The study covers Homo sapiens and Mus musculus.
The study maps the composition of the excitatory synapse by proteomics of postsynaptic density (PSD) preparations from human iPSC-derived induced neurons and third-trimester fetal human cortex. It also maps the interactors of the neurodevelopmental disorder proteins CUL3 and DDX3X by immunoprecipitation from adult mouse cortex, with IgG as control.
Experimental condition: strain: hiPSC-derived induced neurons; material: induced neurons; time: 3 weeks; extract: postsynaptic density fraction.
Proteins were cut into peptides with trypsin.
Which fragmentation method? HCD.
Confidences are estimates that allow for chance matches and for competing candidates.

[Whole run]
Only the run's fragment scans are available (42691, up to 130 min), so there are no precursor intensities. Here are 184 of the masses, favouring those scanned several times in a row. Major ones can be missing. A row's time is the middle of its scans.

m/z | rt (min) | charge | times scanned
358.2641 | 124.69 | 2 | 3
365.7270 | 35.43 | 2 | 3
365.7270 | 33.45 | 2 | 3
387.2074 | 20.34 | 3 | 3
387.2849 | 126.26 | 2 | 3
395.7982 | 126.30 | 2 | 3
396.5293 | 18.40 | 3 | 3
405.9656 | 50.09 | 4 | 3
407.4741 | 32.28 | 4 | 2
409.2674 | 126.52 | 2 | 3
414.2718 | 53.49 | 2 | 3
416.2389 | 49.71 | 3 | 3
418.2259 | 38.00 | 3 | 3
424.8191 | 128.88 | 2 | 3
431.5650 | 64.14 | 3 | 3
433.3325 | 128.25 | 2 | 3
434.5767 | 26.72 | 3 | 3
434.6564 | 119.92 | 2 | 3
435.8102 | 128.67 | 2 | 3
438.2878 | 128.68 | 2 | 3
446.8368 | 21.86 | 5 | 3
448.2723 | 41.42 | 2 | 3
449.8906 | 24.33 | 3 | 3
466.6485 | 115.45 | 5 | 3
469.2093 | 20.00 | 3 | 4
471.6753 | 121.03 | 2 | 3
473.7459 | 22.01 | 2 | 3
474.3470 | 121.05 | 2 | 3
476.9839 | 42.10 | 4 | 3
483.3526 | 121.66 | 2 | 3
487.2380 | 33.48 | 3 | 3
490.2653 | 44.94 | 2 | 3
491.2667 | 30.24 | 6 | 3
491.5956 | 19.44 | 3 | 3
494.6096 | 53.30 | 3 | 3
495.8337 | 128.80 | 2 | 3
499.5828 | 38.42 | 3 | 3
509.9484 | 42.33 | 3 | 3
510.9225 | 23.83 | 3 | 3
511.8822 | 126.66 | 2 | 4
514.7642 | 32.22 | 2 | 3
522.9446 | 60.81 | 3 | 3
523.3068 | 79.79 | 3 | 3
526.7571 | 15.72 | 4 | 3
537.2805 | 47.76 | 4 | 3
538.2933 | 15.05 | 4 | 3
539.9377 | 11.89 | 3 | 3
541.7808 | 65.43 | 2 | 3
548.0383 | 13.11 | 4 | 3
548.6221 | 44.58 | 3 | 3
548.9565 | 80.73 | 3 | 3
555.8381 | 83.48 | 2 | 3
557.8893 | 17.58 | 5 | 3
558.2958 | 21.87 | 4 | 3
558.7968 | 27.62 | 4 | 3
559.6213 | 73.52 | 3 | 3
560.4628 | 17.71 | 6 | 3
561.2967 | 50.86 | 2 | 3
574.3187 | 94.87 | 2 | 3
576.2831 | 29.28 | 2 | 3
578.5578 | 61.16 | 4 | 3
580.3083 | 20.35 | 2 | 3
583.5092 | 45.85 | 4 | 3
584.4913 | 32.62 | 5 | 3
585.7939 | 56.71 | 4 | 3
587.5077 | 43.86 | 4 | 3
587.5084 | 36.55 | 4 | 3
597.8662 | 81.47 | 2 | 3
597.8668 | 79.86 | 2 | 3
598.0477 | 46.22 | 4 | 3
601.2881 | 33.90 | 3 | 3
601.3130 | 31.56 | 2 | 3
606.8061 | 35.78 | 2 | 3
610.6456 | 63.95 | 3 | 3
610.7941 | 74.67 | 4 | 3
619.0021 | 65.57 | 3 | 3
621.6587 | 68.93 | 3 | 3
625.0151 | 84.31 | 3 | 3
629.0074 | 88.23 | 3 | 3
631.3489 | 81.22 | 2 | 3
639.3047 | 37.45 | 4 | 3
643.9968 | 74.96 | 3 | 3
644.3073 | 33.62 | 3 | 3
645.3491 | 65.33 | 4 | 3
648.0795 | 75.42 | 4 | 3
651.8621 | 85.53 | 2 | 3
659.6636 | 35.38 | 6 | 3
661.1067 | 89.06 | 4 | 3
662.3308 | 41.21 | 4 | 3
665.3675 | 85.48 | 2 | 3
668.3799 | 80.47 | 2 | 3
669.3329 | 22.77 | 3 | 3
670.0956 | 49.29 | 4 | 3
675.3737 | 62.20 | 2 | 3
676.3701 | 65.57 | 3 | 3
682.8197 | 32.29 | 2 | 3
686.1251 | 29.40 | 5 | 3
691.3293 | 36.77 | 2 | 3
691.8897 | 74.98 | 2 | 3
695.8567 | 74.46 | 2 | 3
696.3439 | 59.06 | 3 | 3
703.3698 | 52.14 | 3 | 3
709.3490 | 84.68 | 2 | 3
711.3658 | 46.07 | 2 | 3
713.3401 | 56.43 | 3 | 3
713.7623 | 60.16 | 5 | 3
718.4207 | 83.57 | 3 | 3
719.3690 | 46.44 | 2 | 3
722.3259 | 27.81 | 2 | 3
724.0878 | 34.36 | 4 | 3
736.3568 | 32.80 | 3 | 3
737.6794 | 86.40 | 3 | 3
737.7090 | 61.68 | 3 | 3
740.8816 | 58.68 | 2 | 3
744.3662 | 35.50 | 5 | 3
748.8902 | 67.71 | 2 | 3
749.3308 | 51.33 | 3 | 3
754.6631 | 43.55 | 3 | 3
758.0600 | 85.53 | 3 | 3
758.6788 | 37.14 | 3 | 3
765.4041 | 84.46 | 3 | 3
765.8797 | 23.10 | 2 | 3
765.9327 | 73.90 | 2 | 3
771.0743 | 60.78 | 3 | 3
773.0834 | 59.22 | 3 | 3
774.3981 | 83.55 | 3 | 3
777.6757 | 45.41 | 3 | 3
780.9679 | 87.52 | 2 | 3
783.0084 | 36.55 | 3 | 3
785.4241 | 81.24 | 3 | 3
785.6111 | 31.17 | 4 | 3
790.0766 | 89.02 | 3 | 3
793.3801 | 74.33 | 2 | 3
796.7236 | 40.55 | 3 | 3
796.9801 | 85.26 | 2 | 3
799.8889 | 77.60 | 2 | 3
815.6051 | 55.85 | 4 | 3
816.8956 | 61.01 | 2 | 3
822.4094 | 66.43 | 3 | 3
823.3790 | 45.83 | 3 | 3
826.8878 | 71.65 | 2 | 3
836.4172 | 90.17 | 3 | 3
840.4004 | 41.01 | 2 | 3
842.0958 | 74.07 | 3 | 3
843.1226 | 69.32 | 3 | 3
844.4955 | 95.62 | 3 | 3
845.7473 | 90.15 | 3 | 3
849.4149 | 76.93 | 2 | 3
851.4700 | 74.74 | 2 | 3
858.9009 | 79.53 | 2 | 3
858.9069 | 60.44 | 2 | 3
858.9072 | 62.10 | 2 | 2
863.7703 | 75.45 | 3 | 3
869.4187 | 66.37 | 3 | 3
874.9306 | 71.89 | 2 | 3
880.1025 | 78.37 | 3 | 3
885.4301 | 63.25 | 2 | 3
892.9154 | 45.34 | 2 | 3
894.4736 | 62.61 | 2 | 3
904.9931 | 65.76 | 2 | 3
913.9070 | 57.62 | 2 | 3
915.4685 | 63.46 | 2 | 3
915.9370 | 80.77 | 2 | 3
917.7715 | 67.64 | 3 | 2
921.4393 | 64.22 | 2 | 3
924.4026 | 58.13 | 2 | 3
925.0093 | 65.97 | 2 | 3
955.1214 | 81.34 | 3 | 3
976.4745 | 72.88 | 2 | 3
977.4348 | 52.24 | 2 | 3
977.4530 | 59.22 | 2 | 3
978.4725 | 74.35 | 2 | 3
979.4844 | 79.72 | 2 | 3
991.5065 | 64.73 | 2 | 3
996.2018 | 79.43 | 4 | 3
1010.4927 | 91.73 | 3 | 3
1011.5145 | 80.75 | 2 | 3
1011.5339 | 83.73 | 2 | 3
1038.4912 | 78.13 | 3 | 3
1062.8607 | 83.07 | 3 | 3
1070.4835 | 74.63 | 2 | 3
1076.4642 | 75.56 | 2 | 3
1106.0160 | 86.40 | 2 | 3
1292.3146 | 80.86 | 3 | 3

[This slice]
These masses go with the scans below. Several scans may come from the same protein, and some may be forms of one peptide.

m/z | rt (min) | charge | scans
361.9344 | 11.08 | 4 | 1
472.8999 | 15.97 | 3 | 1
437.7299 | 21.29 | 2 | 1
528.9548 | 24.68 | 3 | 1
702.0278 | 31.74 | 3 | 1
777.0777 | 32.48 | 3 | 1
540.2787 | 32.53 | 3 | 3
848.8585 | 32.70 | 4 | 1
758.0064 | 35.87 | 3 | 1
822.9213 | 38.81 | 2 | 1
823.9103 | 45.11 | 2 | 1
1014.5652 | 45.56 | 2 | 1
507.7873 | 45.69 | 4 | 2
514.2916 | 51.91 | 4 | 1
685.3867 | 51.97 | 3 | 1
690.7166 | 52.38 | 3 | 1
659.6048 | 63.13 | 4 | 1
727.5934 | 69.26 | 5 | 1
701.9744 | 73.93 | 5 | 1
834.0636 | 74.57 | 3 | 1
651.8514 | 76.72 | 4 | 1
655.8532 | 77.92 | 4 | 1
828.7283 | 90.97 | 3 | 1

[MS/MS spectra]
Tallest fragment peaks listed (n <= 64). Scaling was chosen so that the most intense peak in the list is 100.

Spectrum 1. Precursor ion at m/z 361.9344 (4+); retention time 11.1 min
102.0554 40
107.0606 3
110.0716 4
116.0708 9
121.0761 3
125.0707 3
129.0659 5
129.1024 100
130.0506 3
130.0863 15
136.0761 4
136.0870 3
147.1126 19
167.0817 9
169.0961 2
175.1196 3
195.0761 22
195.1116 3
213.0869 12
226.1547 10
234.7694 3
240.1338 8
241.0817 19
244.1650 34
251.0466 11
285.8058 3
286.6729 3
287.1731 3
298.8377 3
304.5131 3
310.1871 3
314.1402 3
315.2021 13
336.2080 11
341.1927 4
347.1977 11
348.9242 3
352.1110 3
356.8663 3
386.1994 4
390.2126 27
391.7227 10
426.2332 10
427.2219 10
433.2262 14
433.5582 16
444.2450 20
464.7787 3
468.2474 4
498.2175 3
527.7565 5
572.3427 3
Ions assigned:
m/z 129.10: y1-H2O
m/z 102.06: a1
m/z 244.17: y2
m/z 444.25: y4
m/z 147.11: y1
m/z 241.08: b2-H2O
m/z 130.09: y1-NH3
m/z 315.20: y3
m/z 336.21: y6++
m/z 226.15: y2-H2O
m/z 391.72: y7-H2O++
m/z 426.23: y4-H2O
m/z 427.22: y4-NH3
m/z 572.34: y5
m/z 310.19: y8+++
m/z 464.78: y8++
m/z 286.67: y5++
Assignment: EEEEKEVKEAPK, probability 99%

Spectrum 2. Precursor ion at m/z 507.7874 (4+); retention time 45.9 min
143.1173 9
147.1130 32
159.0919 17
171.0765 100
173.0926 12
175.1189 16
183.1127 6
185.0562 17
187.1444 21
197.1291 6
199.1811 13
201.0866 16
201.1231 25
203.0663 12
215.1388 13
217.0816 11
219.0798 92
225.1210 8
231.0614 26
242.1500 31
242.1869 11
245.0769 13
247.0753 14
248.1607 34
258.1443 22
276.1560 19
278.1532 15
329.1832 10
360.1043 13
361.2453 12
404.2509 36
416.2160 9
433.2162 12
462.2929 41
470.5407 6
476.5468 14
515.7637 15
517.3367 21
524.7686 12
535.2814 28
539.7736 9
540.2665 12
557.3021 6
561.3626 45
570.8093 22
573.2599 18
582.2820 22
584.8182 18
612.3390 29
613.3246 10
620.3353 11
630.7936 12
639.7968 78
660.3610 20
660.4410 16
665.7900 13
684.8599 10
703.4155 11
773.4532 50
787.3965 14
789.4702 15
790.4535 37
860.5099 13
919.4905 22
Ions assigned:
m/z 561.36: y5
m/z 462.29: y4
m/z 248.16: y2
m/z 147.11: y1
m/z 242.15: AVA internal
m/z 612.34: b6
m/z 535.28: b10++
m/z 584.82: b11++
m/z 660.44: y6
m/z 789.47: y7
m/z 860.51: y8
m/z 361.25: y3
m/z 620.34: b12++
m/z 329.18: b3
m/z 684.86: b13++
m/z 416.22: b4
m/z 183.11: b2-NH3
Assignment: KAESPVKEEAVAEVVTITK, probability 99%

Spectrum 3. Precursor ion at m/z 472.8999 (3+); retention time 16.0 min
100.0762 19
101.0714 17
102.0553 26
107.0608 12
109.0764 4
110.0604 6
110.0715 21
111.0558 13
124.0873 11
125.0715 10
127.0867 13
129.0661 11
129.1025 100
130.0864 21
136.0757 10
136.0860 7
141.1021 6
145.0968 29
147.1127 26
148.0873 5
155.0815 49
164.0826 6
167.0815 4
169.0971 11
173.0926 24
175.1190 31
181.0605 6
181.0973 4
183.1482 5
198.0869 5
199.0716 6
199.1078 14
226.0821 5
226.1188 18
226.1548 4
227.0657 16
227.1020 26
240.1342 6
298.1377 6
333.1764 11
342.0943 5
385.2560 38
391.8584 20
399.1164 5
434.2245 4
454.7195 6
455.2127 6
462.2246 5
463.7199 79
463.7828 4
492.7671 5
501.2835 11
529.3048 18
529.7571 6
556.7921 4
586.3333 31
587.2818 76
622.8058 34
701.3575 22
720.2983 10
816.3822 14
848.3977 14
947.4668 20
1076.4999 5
Ions assigned:
m/z 129.10: y1-H2O
m/z 587.28: y10++
m/z 155.08: b2-H2O
m/z 622.81: y11++
m/z 145.10: a2
m/z 102.06: immonium E
m/z 147.11: y1
m/z 173.09: b2
m/z 130.09: y1-NH3
m/z 947.47: y8
m/z 391.86: y10+++
m/z 226.12: b3-H2O
m/z 848.40: y7
m/z 333.18: y3
m/z 720.30: y6
m/z 529.76: y9-H2O++
m/z 298.14: APE internal
m/z 1076.50: y9
m/z 462.22: y4
Assignment: ATAPEVKEEEGEK, probability 99%

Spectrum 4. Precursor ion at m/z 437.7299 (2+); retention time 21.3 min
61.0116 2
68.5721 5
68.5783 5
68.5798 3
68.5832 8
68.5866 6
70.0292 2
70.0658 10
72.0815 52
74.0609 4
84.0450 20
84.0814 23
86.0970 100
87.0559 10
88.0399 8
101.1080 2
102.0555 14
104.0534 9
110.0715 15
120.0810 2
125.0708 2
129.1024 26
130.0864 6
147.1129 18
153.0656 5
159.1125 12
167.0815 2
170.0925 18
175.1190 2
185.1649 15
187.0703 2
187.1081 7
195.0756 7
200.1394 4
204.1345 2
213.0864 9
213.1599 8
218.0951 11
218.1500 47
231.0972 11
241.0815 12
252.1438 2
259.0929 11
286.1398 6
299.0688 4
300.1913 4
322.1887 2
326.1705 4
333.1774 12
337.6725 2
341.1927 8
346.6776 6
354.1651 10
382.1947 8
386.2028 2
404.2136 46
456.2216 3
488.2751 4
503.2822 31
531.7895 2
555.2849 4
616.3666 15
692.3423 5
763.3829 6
Ions assigned:
m/z 86.10: immonium L/I
m/z 72.08: immonium V
m/z 218.15: y2
m/z 404.21: y4
m/z 503.28: y5
m/z 129.10: y1-H2O
m/z 84.08: immonium K-NH3
m/z 84.05: immonium E-H2O
m/z 147.11: y1
m/z 616.37: y6
m/z 185.16: LV-CO internal
m/z 102.06: a1
m/z 333.18: y3
m/z 241.08: b2-H2O
m/z 259.09: b2
m/z 231.10: a2
m/z 354.17: b3-H2O
m/z 88.04: immonium D
m/z 213.16: LV internal
m/z 130.09: y1-NH3
m/z 286.14: VAD internal
m/z 200.14: y2-H2O
m/z 101.11: immonium K
m/z 386.20: y4-H2O
m/z 187.07: AD internal
m/z 252.14: y5++
Assignment: EELVADAK, probability 99%

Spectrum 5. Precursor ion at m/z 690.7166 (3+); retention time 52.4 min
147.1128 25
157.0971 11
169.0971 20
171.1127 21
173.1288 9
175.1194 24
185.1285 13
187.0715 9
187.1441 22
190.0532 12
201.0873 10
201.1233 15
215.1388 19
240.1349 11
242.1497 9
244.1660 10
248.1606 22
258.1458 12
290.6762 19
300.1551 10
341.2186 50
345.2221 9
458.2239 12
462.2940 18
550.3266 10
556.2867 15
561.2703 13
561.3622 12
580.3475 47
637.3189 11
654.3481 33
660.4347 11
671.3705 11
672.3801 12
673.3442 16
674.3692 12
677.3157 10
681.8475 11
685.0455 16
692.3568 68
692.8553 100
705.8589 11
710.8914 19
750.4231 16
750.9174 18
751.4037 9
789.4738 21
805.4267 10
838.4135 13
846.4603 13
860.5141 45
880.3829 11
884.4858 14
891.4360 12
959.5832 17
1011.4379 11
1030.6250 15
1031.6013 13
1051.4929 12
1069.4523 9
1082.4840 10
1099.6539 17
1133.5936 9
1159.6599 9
Compared with scan 2, this peptide measures about 42.01 Da heavier. Shared peaks include scan 2's y1, y2, y4, y5, y6, y7 and y8. Moved by the same mass, divided by the ion's charge: that scan's b4 to 458.22, b6 to 654.35, b10++ to 556.29, b13++ to 705.86.
Ions assigned:
m/z 860.51: y8
m/z 654.35: b6
m/z 147.11: y1
m/z 248.16: y2
m/z 789.47: y7
m/z 171.11: b1
m/z 462.29: y4
m/z 959.58: y9
m/z 685.05: p-NH3+++
m/z 1030.63: y10
m/z 556.29: b10++
m/z 846.46: b16-H2O++
m/z 458.22: b4
m/z 561.36: y5
m/z 705.86: b13++
m/z 660.43: y6
m/z 637.32: b6-NH3
m/z 300.16: EAV internal
m/z 242.15: b2
m/z 1159.66: y11
Assignment: (+42.01)-KAESPVKEEAVAEVVTITK, probability 90%

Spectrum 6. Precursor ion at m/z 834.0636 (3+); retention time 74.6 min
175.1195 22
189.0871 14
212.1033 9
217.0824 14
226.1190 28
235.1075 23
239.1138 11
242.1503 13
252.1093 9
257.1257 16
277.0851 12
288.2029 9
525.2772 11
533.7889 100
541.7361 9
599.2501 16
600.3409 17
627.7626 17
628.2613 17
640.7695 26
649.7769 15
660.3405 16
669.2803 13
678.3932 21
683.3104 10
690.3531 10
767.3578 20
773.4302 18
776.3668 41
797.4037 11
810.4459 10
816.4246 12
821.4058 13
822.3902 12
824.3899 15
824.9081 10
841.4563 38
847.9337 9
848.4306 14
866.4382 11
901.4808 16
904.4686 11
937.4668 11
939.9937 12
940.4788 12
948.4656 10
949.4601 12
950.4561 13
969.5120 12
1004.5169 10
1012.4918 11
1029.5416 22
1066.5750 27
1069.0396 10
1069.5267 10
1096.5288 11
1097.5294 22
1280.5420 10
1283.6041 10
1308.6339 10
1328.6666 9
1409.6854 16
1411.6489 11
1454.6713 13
Ions assigned:
m/z 767.36: y6
m/z 1409.69: y12
m/z 848.43: y7-H2O
m/z 189.09: a2
m/z 217.08: b2
m/z 939.99: y17++
m/z 937.47: y8
m/z 866.44: y7
m/z 904.47: y16++
m/z 797.40: y14++
m/z 1004.52: y18++
m/z 1308.63: y11
m/z 1069.04: y19++
m/z 847.93: y15++
Assignment: SEM(+15.99)EEALTAITEELAVSM(+15.99)KEEK, probability 99%

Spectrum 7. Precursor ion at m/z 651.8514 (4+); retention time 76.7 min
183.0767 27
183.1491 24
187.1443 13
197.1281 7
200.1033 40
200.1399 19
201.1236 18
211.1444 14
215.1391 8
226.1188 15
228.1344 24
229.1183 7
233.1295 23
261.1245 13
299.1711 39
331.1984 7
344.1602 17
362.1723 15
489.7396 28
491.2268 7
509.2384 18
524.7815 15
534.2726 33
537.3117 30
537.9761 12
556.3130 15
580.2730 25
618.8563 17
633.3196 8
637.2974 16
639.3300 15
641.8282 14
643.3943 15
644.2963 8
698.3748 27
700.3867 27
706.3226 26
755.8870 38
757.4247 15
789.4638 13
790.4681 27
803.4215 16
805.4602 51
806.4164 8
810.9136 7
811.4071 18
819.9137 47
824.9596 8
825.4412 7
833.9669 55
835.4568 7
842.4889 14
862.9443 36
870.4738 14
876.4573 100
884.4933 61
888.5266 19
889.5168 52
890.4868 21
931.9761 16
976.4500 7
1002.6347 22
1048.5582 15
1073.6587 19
Ions assigned:
m/z 884.49: y16++
m/z 833.97: y15++
m/z 805.46: y14++
m/z 537.31: y14+++
m/z 700.39: y12++
m/z 706.32: b7-H2O
m/z 580.27: b5
m/z 233.13: a2
m/z 509.24: b4
m/z 618.86: y11++
m/z 344.16: b3-H2O
m/z 637.30: b6
m/z 362.17: b3
m/z 1048.56: y20++
m/z 556.31: y15+++
m/z 842.49: y8
m/z 261.12: b2
m/z 824.96: y15-H2O++
m/z 825.44: y15-NH3++
m/z 491.23: b4-H2O
Assignment: (+26.02)-FSTFAGSITGPLYTHRPPITISSK, probability 35%; another sequence or form, probability 65%

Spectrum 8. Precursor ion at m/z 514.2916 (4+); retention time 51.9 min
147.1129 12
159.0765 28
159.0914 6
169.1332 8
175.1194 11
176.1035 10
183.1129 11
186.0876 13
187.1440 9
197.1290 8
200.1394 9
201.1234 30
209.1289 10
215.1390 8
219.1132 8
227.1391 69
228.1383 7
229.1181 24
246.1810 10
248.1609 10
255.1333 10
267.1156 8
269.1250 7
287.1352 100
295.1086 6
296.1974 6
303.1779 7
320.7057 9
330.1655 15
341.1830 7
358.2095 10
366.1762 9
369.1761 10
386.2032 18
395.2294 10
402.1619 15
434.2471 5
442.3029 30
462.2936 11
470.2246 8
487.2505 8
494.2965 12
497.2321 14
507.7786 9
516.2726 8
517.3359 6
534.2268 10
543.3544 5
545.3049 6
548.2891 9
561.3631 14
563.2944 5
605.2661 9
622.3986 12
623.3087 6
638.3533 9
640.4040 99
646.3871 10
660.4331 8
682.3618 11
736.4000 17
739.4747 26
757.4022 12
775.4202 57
Ions assigned: -
Assignment: no reliable match

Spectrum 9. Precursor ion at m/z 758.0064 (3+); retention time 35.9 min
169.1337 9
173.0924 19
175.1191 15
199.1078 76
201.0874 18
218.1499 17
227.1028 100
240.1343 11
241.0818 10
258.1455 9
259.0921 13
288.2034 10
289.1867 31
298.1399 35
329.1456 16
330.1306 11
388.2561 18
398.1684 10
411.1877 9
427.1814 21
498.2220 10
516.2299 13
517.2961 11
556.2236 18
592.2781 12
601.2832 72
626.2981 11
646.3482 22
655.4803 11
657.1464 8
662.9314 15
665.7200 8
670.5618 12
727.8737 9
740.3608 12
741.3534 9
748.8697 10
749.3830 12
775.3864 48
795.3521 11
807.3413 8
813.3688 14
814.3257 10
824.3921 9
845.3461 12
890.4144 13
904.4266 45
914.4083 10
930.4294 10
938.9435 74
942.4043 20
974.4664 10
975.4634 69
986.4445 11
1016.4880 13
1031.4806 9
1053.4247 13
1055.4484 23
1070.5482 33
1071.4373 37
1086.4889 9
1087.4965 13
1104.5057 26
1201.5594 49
Ions assigned:
m/z 227.10: b2
m/z 199.11: a2
m/z 601.28: y11++
m/z 975.46: y9
m/z 1201.56: y11
m/z 775.39: y7
m/z 904.43: y8
m/z 298.14: b3
m/z 289.19: y3
m/z 1104.51: y10
m/z 427.18: b4
m/z 942.40: b8
m/z 173.09: AE-CO internal
m/z 388.26: y4
m/z 201.09: AE internal
m/z 556.22: b5
m/z 218.15: y2
m/z 813.37: b7
m/z 516.23: EEKE internal
m/z 259.09: EE internal
m/z 592.28: y11-H2O++
m/z 240.13: EK-H2O internal
m/z 795.35: b7-H2O
m/z 517.30: y5
m/z 330.13: AEE internal
m/z 241.08: EE-H2O internal
m/z 914.41: y16-H2O++
m/z 258.15: EK internal
m/z 1086.49: y10-H2O
Assignment: (+26.02)-EAAEEKEEEPEAEEEEVAAK, probability 90%

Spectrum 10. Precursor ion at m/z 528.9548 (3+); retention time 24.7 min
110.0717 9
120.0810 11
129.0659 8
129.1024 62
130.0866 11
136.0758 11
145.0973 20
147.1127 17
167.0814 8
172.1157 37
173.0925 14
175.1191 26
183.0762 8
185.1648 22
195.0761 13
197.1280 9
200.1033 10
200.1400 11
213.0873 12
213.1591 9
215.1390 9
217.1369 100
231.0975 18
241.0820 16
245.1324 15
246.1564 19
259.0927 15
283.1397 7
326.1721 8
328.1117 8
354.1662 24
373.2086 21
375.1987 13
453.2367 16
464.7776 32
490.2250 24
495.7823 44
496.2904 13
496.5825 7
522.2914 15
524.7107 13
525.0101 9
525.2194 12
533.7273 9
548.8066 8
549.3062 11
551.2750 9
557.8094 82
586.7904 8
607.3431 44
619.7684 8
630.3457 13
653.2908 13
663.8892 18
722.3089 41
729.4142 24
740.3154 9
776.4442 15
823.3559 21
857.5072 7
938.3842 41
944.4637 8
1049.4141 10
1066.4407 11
Against scan 4, the neutral mass is about 710.40 Da heavier. Shared peaks include that scan's b2 and y1. Shifted by that mass, divided by the ion's charge: scan 4's y5++ to 607.34 (y11++ here).
Ions assigned:
m/z 557.81: y10++
m/z 129.10: y1-H2O
m/z 607.34: y11++
m/z 464.78: y8++
m/z 729.41: y6
m/z 354.17: b3-H2O
m/z 373.21: y3
m/z 663.89: y12++
m/z 231.10: a2
m/z 147.11: y1
m/z 453.24: b4-H2O
m/z 241.08: b2-H2O
m/z 259.09: b2
m/z 522.29: y9++
m/z 630.35: y5
m/z 130.09: y1-NH3
m/z 549.31: y10-H2O++ M+1
m/z 548.81: y10-H2O++
m/z 857.51: y7
Assignment: EELVADAKVEKPEK, probability 99%

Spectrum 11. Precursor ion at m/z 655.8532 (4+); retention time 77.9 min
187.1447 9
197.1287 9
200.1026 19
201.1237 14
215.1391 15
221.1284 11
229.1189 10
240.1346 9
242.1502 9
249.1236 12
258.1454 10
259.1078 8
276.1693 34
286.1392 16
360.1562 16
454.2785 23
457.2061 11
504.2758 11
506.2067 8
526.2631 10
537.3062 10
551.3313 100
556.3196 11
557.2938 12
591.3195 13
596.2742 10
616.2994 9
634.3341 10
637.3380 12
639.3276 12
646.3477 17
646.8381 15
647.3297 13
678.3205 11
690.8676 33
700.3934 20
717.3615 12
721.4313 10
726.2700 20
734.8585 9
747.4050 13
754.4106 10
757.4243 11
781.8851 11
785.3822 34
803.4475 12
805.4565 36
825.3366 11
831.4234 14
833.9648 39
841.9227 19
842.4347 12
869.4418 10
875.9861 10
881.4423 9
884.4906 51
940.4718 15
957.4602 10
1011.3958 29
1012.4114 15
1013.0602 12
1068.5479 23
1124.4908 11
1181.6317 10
Ions assigned:
m/z 884.49: y16++
m/z 833.96: y15++
m/z 805.46: y14++
m/z 700.39: y12++
m/z 360.16: b3-H2O
m/z 249.12: a2
m/z 1013.06: y19++
m/z 556.32: y15+++
m/z 875.99: y16-NH3++
m/z 537.31: y14+++
m/z 258.15: GSI internal
m/z 596.27: b5
m/z 881.44: b16-NH3++
m/z 240.13: GSI-H2O internal
m/z 259.11: b2-H2O
Assignment: (+42.01)-FSTFAGSITGPLYTHRPPITISSK, probability 30%; another sequence or form, probability 70%

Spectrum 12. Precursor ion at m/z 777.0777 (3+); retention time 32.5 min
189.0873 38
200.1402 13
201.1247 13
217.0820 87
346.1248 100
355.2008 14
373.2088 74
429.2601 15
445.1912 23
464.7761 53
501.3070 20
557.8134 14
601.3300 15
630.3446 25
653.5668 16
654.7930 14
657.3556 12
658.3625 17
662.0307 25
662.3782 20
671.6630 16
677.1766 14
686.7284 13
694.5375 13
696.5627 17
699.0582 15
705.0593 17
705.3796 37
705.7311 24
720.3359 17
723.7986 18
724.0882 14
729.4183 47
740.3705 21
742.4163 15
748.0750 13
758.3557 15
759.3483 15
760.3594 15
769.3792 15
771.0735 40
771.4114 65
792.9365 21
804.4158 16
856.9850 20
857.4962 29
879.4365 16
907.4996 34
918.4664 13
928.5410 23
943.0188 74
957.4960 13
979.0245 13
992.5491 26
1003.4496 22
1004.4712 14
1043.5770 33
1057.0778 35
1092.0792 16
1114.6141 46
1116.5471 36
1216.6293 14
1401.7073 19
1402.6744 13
Against scan 10, the neutral mass is about 744.37 Da heavier. Shared peaks include that scan's y3, y5, y6, y7, y8++ and y10++. Shifted by that mass: scan 10's b2 to 1003.45 (b9 here).
Ions assigned:
m/z 346.12: b3
m/z 217.08: b2
m/z 943.02: y17++
m/z 373.21: y3
m/z 771.41: p-NH3+++
m/z 464.78: y8++
m/z 729.42: y6
m/z 1114.61: y10
m/z 771.07: p-H2O+++
m/z 189.09: a2
m/z 1116.55: b10
m/z 1057.08: y19++
m/z 907.50: y16++
m/z 1043.58: y9
m/z 857.50: y7
m/z 992.55: y18++
m/z 630.34: y5
m/z 445.19: b4
m/z 928.54: y8
m/z 1003.45: b9
m/z 792.94: y14++
m/z 856.99: y15++
m/z 501.31: y4
m/z 1092.08: b20++
m/z 429.26: y7++
m/z 355.20: y3-H2O
m/z 557.81: y10++
m/z 979.02: b18++
m/z 200.14: AK internal
Assignment: SEEVATKEELVADAKVEKPEK, probability 99%

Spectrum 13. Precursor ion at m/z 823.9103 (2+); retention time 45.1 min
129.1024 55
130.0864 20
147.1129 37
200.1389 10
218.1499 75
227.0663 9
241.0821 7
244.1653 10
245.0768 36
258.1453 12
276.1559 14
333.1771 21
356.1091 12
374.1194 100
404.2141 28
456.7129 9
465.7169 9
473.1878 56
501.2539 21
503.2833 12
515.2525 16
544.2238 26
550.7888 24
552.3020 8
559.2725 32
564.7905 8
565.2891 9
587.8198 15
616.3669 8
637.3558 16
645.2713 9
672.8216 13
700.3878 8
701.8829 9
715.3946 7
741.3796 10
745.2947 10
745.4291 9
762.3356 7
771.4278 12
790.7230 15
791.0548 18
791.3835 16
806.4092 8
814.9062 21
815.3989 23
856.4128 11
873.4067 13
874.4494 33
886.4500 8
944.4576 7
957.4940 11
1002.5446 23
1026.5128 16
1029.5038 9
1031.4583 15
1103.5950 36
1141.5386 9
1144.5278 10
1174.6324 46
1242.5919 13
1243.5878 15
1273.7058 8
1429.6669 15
Compared with scan 4, this peptide measures about 772.36 Da heavier. Recurring here: scan 4's y1, y2, y3, y4, y5 and y6. Moved by the same mass: that scan's b2 to 1031.46 (b9 here).
Ions assigned:
m/z 374.12: b3
m/z 218.15: y2
m/z 473.19: b4
m/z 129.10: y1-H2O
m/z 1174.63: y11
m/z 147.11: y1
m/z 1103.60: y10
m/z 245.08: b2
m/z 874.45: y8
m/z 404.21: y4
m/z 544.22: b5
m/z 1002.54: y9
m/z 815.40: p-NH3++
m/z 814.91: p-H2O++
m/z 333.18: y3
m/z 130.09: y1-NH3
m/z 637.36: y12++
m/z 1429.67: b13
m/z 587.82: y11++
m/z 1031.46: b9
m/z 356.11: b3-H2O
m/z 503.28: y5
m/z 258.15: KE internal
m/z 1144.53: b10
m/z 200.14: y2-H2O
m/z 227.07: b2-H2O
m/z 645.27: b6
m/z 701.88: y13++
m/z 552.30: y10++
m/z 616.37: y6
m/z 1273.71: y12
Assignment: (+27.99)-SEEVATKEELVADAK, probability 65%; S(+27.99)EEVATKEELVADAK, probability 20%; another sequence or form, probability 15%
The peaks do not settle the modification site.

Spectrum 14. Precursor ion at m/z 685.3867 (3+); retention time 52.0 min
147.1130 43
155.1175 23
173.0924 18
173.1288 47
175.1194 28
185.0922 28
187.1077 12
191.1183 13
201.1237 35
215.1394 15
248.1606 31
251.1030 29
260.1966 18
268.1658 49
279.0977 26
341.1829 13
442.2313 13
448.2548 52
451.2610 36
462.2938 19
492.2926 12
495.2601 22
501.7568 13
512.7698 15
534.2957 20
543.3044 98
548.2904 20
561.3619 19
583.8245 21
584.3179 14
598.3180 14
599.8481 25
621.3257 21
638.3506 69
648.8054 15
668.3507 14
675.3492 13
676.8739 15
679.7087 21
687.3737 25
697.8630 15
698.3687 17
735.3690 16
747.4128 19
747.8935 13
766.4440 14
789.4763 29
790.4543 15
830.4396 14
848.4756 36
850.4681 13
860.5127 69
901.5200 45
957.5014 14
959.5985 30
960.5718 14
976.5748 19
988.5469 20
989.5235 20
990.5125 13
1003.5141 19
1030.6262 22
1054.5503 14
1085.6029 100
Compared with scan 2, the neutral mass is about 26.02 Da heavier. Recurring here: that scan's y1, y2, y4, y5, y7 and y8. Moved by the same mass, divided by the ion's charge: that scan's b4 to 442.23, b6 to 638.35, b10++ to 548.29, b13++ to 697.86.
Ions assigned:
m/z 638.35: b6
m/z 860.51: y8
m/z 448.25: b8++
m/z 147.11: y1
m/z 248.16: y2
m/z 789.48: y7
m/z 155.12: b1
m/z 1030.63: y10
m/z 621.33: b6-NH3
m/z 679.71: p-NH3+++
m/z 548.29: b10++
m/z 462.29: y4
m/z 561.36: y5
m/z 698.37: b13++ M+1
m/z 697.86: b13++
m/z 512.77: b9++
m/z 766.44: b7
m/z 850.47: y16++
m/z 442.23: b4
Assignment: (+26.02)-KAESPVKEEAVAEVVTITK, probability 90%

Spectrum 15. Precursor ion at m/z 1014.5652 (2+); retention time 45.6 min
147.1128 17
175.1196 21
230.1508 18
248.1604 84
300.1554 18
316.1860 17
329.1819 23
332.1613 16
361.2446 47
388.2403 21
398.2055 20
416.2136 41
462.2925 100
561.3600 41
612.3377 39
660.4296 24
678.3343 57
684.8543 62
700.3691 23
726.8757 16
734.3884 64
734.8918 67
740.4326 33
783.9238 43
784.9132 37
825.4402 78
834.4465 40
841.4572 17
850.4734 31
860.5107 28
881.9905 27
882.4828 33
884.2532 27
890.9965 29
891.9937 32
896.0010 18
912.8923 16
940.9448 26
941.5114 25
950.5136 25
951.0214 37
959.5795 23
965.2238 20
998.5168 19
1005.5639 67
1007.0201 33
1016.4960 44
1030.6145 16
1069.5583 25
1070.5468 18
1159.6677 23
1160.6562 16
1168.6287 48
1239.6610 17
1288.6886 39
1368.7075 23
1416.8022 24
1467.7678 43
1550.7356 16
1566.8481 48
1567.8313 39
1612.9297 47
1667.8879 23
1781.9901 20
The same neutral mass as scan 2, at another charge and at about the same time. Shared peaks include scan 2's b13++, y1, y2, y3, y4, y5, y6 and y8.
Ions assigned:
m/z 462.29: y4
m/z 248.16: y2
m/z 825.44: b16-H2O++
m/z 734.89: b14++ M+1
m/z 1005.56: p-H2O++
m/z 734.39: b14++
m/z 684.85: b13++
m/z 1168.63: b11
m/z 1566.85: b15
m/z 1612.93: y15
m/z 361.24: y3
m/z 1467.77: b14
m/z 783.92: b15++
m/z 561.36: y5
m/z 416.21: b4
m/z 834.45: b16++
m/z 612.34: b6
m/z 1288.69: y12
m/z 951.02: y18++ M+1
m/z 882.48: b17-NH3++
m/z 740.43: b7
m/z 850.47: y16++
m/z 891.00: b17++
m/z 860.51: y8
m/z 881.99: b17-H2O++
m/z 941.51: b18++
m/z 1069.56: b10
m/z 950.51: y18++
m/z 660.43: y6
m/z 1416.80: y13
m/z 1368.71: b13
m/z 329.18: b3
m/z 1667.89: b16
m/z 1159.67: y11
m/z 959.58: y9
m/z 398.21: b4-H2O
m/z 998.52: b9
m/z 300.16: EAV internal
m/z 230.15: y2-H2O
m/z 147.11: y1
m/z 316.19: TIT internal
m/z 1239.66: b12
m/z 1030.61: y10
Assignment: KAESPVKEEAVAEVVTITK, probability 99%

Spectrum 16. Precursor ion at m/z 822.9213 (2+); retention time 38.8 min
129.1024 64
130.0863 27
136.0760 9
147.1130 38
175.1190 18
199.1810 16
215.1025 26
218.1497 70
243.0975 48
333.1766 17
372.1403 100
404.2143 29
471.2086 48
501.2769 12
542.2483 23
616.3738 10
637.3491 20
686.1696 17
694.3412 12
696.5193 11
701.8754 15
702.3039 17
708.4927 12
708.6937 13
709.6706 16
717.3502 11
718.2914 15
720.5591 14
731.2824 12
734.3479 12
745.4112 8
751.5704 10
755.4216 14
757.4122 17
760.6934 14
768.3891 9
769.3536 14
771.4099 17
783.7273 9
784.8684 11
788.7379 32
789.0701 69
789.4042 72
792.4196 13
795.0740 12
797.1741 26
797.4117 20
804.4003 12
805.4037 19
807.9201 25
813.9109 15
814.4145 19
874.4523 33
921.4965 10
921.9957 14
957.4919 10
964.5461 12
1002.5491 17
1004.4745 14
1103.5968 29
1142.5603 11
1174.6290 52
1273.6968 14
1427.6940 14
Compared with scan 4, this peptide measures about 770.38 Da heavier. Shared peaks include that scan's y1, y2, y3, y4 and y6. Moved by the same mass, divided by the ion's charge: that scan's y5++ to 637.35 (y12++ here).
Ions assigned:
m/z 372.14: b3
m/z 218.15: y2
m/z 129.10: y1-H2O
m/z 1174.63: y11
m/z 471.21: b4
m/z 243.10: b2
m/z 147.11: y1
m/z 874.45: y8
m/z 404.21: y4
m/z 1103.60: y10
m/z 130.09: y1-NH3
m/z 215.10: a2
m/z 542.25: b5
m/z 637.35: y12++
m/z 814.41: p-NH3++
m/z 1002.55: y9
m/z 333.18: y3
m/z 813.91: p-H2O++
m/z 701.88: y13++
m/z 1273.70: y12
m/z 1427.69: b13
m/z 1142.56: b10
m/z 616.37: y6
m/z 745.41: y7
Assignment: (+26.02)-SEEVATKEELVADAK, probability 90%

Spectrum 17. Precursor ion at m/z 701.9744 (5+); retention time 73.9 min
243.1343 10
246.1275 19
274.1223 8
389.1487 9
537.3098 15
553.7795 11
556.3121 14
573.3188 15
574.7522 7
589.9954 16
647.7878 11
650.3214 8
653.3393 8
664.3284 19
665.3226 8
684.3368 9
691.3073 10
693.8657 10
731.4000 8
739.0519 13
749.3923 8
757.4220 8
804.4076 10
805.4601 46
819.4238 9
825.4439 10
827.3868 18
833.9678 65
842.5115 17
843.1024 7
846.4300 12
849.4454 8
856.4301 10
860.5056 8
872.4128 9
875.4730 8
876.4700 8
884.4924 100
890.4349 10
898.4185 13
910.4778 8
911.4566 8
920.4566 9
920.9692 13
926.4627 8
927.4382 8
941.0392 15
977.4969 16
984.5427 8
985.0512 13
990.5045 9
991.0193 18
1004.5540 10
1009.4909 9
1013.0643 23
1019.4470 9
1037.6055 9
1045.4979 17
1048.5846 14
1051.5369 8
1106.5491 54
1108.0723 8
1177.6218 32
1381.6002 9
Ions assigned:
m/z 884.49: y16++
m/z 833.97: y15++
m/z 805.46: y14++
m/z 1013.06: y19++
m/z 842.51: y8
m/z 590.00: y16+++
m/z 537.31: y14+++
m/z 941.04: y17++
m/z 556.31: y15+++
m/z 1048.58: y20++
m/z 985.05: y18++ M+1
m/z 825.44: y15-NH3++
m/z 1004.55: y19-NH3++
m/z 243.13: LE internal
m/z 920.46: b17++
m/z 910.48: b8-H2O
m/z 911.46: b8-NH3
m/z 984.54: y18++
m/z 875.47: y16-H2O++
Assignment: LLEGEETRFSTFAGSITGPLYTHRPPITISSK, probability 90%

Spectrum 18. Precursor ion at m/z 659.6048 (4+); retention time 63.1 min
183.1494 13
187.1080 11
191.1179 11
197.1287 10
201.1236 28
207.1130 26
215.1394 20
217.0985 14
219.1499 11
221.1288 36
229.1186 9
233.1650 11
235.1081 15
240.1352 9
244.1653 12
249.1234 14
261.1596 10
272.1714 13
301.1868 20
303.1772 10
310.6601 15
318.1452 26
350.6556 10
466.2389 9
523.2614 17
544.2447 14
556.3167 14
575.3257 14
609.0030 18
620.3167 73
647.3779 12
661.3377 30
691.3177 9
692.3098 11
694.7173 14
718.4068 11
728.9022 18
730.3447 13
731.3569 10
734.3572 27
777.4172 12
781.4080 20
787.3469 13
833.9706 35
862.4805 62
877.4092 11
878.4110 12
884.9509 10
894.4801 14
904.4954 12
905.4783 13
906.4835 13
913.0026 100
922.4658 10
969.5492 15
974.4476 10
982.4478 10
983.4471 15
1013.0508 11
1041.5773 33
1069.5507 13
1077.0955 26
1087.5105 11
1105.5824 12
Ions assigned:
m/z 913.00: y16++
m/z 862.48: y15++
m/z 221.13: TF-CO internal
m/z 833.97: y14++
m/z 1041.58: y19++
m/z 201.12: SI internal
m/z 207.11: a2
m/z 318.15: b3-H2O
m/z 1077.10: y20++
m/z 215.14: IT internal
m/z 728.90: y12++
m/z 609.00: y16+++
m/z 235.11: b2
m/z 969.55: y17++
m/z 249.12: TF internal
m/z 217.10: b2-H2O
m/z 575.33: y15+++
m/z 556.32: y14+++
m/z 694.72: y19+++
m/z 904.50: y16-NH3++
m/z 647.38: y11++
m/z 1013.05: y18++
m/z 718.41: y20+++
m/z 197.13: IT-H2O internal
Assignment: FSTFAGSITGPLYTH(+57.02)RPPITISSK, probability 30%; FSTFAGSITGPLYTHRPPITISSK(+57.02), probability 5%; another sequence or form, probability 65%
The peaks do not settle the modification site.

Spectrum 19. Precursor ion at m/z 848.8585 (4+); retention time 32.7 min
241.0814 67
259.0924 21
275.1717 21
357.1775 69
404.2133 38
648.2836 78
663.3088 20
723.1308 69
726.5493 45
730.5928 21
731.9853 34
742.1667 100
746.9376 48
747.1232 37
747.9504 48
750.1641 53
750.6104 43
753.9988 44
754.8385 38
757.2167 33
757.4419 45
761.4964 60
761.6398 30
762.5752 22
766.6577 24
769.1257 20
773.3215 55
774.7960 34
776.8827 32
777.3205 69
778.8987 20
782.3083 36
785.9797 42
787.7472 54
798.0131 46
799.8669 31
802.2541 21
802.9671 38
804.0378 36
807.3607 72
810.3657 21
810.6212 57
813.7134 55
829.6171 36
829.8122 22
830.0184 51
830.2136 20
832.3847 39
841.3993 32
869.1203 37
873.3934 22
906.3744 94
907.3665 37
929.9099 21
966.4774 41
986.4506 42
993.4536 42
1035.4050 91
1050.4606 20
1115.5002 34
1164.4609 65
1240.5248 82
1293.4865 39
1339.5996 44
Ions assigned:
m/z 906.37: y8
m/z 1035.41: y9
m/z 648.28: y6
m/z 777.32: y7
m/z 1164.46: y10
m/z 986.45: b18++
m/z 1293.49: y11
m/z 404.21: y4
m/z 275.17: y3
m/z 1050.46: b19++
Assignment: ATAPEVKEEEGEKEEEEGQEEEEEEDEGAK, probability 90%

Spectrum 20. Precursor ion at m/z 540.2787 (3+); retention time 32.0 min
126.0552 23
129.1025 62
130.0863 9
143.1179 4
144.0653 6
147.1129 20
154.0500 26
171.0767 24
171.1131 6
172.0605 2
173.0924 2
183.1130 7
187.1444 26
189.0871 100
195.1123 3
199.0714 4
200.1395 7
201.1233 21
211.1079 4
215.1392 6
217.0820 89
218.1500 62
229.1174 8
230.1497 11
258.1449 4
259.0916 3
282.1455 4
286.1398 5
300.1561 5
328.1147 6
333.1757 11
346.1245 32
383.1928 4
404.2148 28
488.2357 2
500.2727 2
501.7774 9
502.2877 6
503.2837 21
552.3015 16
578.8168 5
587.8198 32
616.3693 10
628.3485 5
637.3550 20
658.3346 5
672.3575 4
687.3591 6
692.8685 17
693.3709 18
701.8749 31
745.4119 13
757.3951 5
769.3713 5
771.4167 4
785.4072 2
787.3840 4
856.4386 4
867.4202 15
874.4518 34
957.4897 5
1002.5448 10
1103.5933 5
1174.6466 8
Compared with scan 16, the neutral mass is about 26.01 Da lighter. Shared peaks include that scan's y4, y6, y7, y8, y9, y10, y12++ and y13++. Shifted by that mass: scan 16's b2 to 217.08, b3 to 346.12.
Ions assigned:
m/z 189.09: a2
m/z 217.08: b2
m/z 218.15: y2
m/z 129.10: y1-H2O
m/z 874.45: y8
m/z 587.82: y11++
m/z 346.12: b3
m/z 701.87: y13++
m/z 404.21: y4
m/z 503.28: y5
m/z 201.12: y2-NH3
m/z 637.36: y12++
m/z 147.11: y1
m/z 693.37: y13-H2O++ M+1
m/z 692.87: y13-H2O++
m/z 552.30: y10++
m/z 745.41: y7
m/z 333.18: y3
m/z 230.15: TK internal
m/z 1002.54: y9
m/z 616.37: y6
m/z 501.78: y9++
m/z 130.09: y1-NH3
m/z 229.12: EV internal
m/z 200.14: y2-H2O
m/z 328.11: b3-H2O
m/z 171.11: VA internal
m/z 578.82: y11-H2O++
m/z 628.35: y12-H2O++
m/z 286.14: VAD internal
m/z 1103.59: y10
m/z 300.16: EVA internal
m/z 757.40: y14-H2O++
m/z 258.14: KE internal
m/z 856.44: y8-H2O
m/z 143.12: VA-CO internal
m/z 199.07: b2-H2O
m/z 211.11: EV-H2O internal
m/z 282.15: EVA-H2O internal
m/z 259.09: EE internal
m/z 173.09: AT internal
m/z 488.24: TKEE internal
m/z 500.27: KEEL internal
Assignment: SEEVATKEELVADAK, probability 99%

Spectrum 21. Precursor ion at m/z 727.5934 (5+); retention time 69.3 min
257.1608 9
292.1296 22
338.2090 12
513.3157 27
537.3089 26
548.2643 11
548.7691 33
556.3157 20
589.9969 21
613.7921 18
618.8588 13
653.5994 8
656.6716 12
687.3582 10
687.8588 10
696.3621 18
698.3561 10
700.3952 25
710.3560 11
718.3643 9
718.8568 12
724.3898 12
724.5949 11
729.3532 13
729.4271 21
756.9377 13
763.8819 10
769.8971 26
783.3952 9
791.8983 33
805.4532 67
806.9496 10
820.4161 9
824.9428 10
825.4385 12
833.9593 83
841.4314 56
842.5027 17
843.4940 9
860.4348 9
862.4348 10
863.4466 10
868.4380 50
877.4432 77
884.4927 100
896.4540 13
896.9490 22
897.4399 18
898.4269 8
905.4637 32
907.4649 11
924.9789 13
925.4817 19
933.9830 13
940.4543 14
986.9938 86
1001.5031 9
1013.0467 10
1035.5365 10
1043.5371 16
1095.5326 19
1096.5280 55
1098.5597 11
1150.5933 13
Against scan 17, this peptide measures about 128.10 Da heavier. Shared peaks include scan 17's y8, y14++, y14+++, y15++, y15+++, y16++, y16+++ and y19++.
Ions assigned:
m/z 884.49: y16++
m/z 833.96: y15++
m/z 877.44: b16++
m/z 805.45: y14++
m/z 868.44: b16-H2O++
m/z 537.31: y14+++
m/z 769.90: b13++
m/z 700.40: y12++
m/z 590.00: y16+++
m/z 556.32: y15+++
m/z 925.48: b17-NH3++
m/z 696.36: b12++
m/z 842.50: y8
m/z 933.98: b17++
m/z 756.94: y13++
m/z 618.86: y11++
m/z 924.98: b17-H2O++
m/z 656.67: b18+++
m/z 687.86: b12-NH3++
m/z 1013.05: y19++
m/z 687.36: b12-H2O++
Assignment: KLLEGEETRFSTFAGSITGPLYTHRPPITISSK, probability 90%

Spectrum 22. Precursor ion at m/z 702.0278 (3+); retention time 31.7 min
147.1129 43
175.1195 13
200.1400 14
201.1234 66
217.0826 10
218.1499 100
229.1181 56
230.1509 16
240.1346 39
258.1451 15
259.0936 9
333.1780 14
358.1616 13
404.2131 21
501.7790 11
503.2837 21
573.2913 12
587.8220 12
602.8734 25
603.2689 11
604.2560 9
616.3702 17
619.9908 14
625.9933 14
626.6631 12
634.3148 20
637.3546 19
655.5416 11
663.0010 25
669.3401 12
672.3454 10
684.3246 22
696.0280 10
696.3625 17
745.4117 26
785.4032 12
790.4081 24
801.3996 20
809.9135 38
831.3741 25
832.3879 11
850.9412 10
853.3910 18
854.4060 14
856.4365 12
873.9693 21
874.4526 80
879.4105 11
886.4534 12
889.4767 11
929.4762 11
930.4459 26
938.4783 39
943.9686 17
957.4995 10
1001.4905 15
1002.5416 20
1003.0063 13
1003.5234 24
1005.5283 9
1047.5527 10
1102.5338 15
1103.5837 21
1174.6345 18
Relative to scan 20, the neutral mass is about 485.25 Da heavier. Recurring here: that scan's y6, y7, y8, y9, y9++, y10, y11++ and y12++. Moved by the same mass: that scan's b3 to 831.37 (b7 here).
Ions assigned:
m/z 218.15: y2
m/z 874.45: y8
m/z 201.12: a2
m/z 229.12: b2
m/z 147.11: y1
m/z 240.13: EK-H2O internal
m/z 938.48: y17++
m/z 809.91: y15++
m/z 745.41: y7
m/z 930.45: b8
m/z 831.37: b7
m/z 684.32: b6-H2O
m/z 1103.58: y10
m/z 404.21: y4
m/z 873.97: y16++
m/z 503.28: y5
m/z 1002.54: y9
m/z 801.40: b14++
m/z 637.35: y12++
m/z 1174.63: y11
m/z 616.37: y6
m/z 943.97: b17++
m/z 696.36: p-NH3+++
m/z 230.15: TK internal
m/z 258.15: EK internal
m/z 1001.49: b9
m/z 1102.53: b10
m/z 333.18: y3
m/z 200.14: y2-H2O
m/z 625.99: y17+++
m/z 358.16: b3
m/z 1003.01: y18++
m/z 856.44: y8-H2O
m/z 573.29: b5
m/z 886.45: b16++
m/z 587.82: y11++
m/z 929.48: y17-H2O++
m/z 501.78: y9++
m/z 696.03: p-H2O+++
m/z 217.08: SE internal
m/z 850.94: b15++
m/z 259.09: EE internal
Assignment: VEEKSEEVATKEELVADAK, probability 99%

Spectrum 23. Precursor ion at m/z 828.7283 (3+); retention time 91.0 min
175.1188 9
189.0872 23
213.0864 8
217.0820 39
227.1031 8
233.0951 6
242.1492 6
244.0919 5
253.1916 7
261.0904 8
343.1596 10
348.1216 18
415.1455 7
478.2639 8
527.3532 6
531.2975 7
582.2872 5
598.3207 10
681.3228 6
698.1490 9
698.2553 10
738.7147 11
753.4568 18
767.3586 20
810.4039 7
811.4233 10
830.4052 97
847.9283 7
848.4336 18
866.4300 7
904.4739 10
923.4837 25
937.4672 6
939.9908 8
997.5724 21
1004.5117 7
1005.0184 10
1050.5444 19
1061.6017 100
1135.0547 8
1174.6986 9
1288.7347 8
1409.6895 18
Compared with scan 6, the neutral mass is about 16.01 Da lighter. Shared peaks include scan 6's y6, y7, y8, y12, y15++, y16++, y17++ and y18++.
Ions assigned:
m/z 217.08: b2
m/z 189.09: a2
m/z 767.36: y6
m/z 1050.54: y9
m/z 348.12: b3
m/z 1409.69: y12
m/z 1005.02: y18++ M+1
m/z 904.47: y16++
m/z 939.99: y17++
m/z 847.93: y15++
m/z 866.43: y7
m/z 1004.51: y18++
m/z 937.47: y8
Assignment: SEMEEALTAITEELAVSM(+15.99)KEEK, probability 99%

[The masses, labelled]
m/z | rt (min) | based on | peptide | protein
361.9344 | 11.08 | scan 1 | EEEEKEVKEAPK | NEFM
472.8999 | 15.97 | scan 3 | ATAPEVKEEEGEK | NEFM
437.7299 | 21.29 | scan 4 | EELVADAK | NEFM
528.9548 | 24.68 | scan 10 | EELVADAKVEKPEK | NEFM
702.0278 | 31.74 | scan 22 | VEEKSEEVATKEELVADAK | NEFM
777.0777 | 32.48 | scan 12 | SEEVATKEELVADAKVEKPEK | NEFM
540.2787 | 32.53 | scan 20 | SEEVATKEELVADAK | NEFM
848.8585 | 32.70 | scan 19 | ATAPEVKEEEGEKEEEEGQEEEEEEDEGAK | NEFM
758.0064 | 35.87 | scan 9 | (+26.02)-EAAEEKEEEPEAEEEEVAAK | NEFM
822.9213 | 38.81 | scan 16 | (+26.02)-SEEVATKEELVADAK | NEFM
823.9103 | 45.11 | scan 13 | (+27.99)-SEEVATKEELVADAK (site uncertain) | NEFM
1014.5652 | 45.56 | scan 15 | KAESPVKEEAVAEVVTITK | NEFM
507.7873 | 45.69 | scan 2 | KAESPVKEEAVAEVVTITK | NEFM
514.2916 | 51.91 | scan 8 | unlabelled | -
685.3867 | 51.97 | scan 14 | (+26.02)-KAESPVKEEAVAEVVTITK | NEFM
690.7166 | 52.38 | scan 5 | (+42.01)-KAESPVKEEAVAEVVTITK | NEFM
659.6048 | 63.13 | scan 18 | FSTFAGSITGPLYTH(+57.02)RPPITISSK (only a guess) | NEFM, if the peptide is right
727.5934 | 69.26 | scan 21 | KLLEGEETRFSTFAGSITGPLYTHRPPITISSK | NEFM
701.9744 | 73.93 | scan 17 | LLEGEETRFSTFAGSITGPLYTHRPPITISSK | NEFM
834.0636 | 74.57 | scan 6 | SEM(+15.99)EEALTAITEELAVSM(+15.99)KEEK | NEFM
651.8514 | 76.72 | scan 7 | (+26.02)-FSTFAGSITGPLYTHRPPITISSK (only a guess) | NEFM, if the peptide is right
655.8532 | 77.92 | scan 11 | (+42.01)-FSTFAGSITGPLYTHRPPITISSK (only a guess) | NEFM, if the peptide is right
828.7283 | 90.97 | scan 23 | SEMEEALTAITEELAVSM(+15.99)KEEK | NEFM

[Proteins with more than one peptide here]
- Scans 1, 2, 3, 4, 5, 6, 9, 10, 12, 13, 14, 15, 16, 17, 19, 20, 21, 22 and 23: 13 peptides of Neurofilament medium polypeptide (NEFM, P07197). These scans cover residues 403-435, 467-488, 490-509, 515-544, 588-612, 703-714 and 733-751 of its 916 residues. Scans 7, 11 and 18 may belong here too.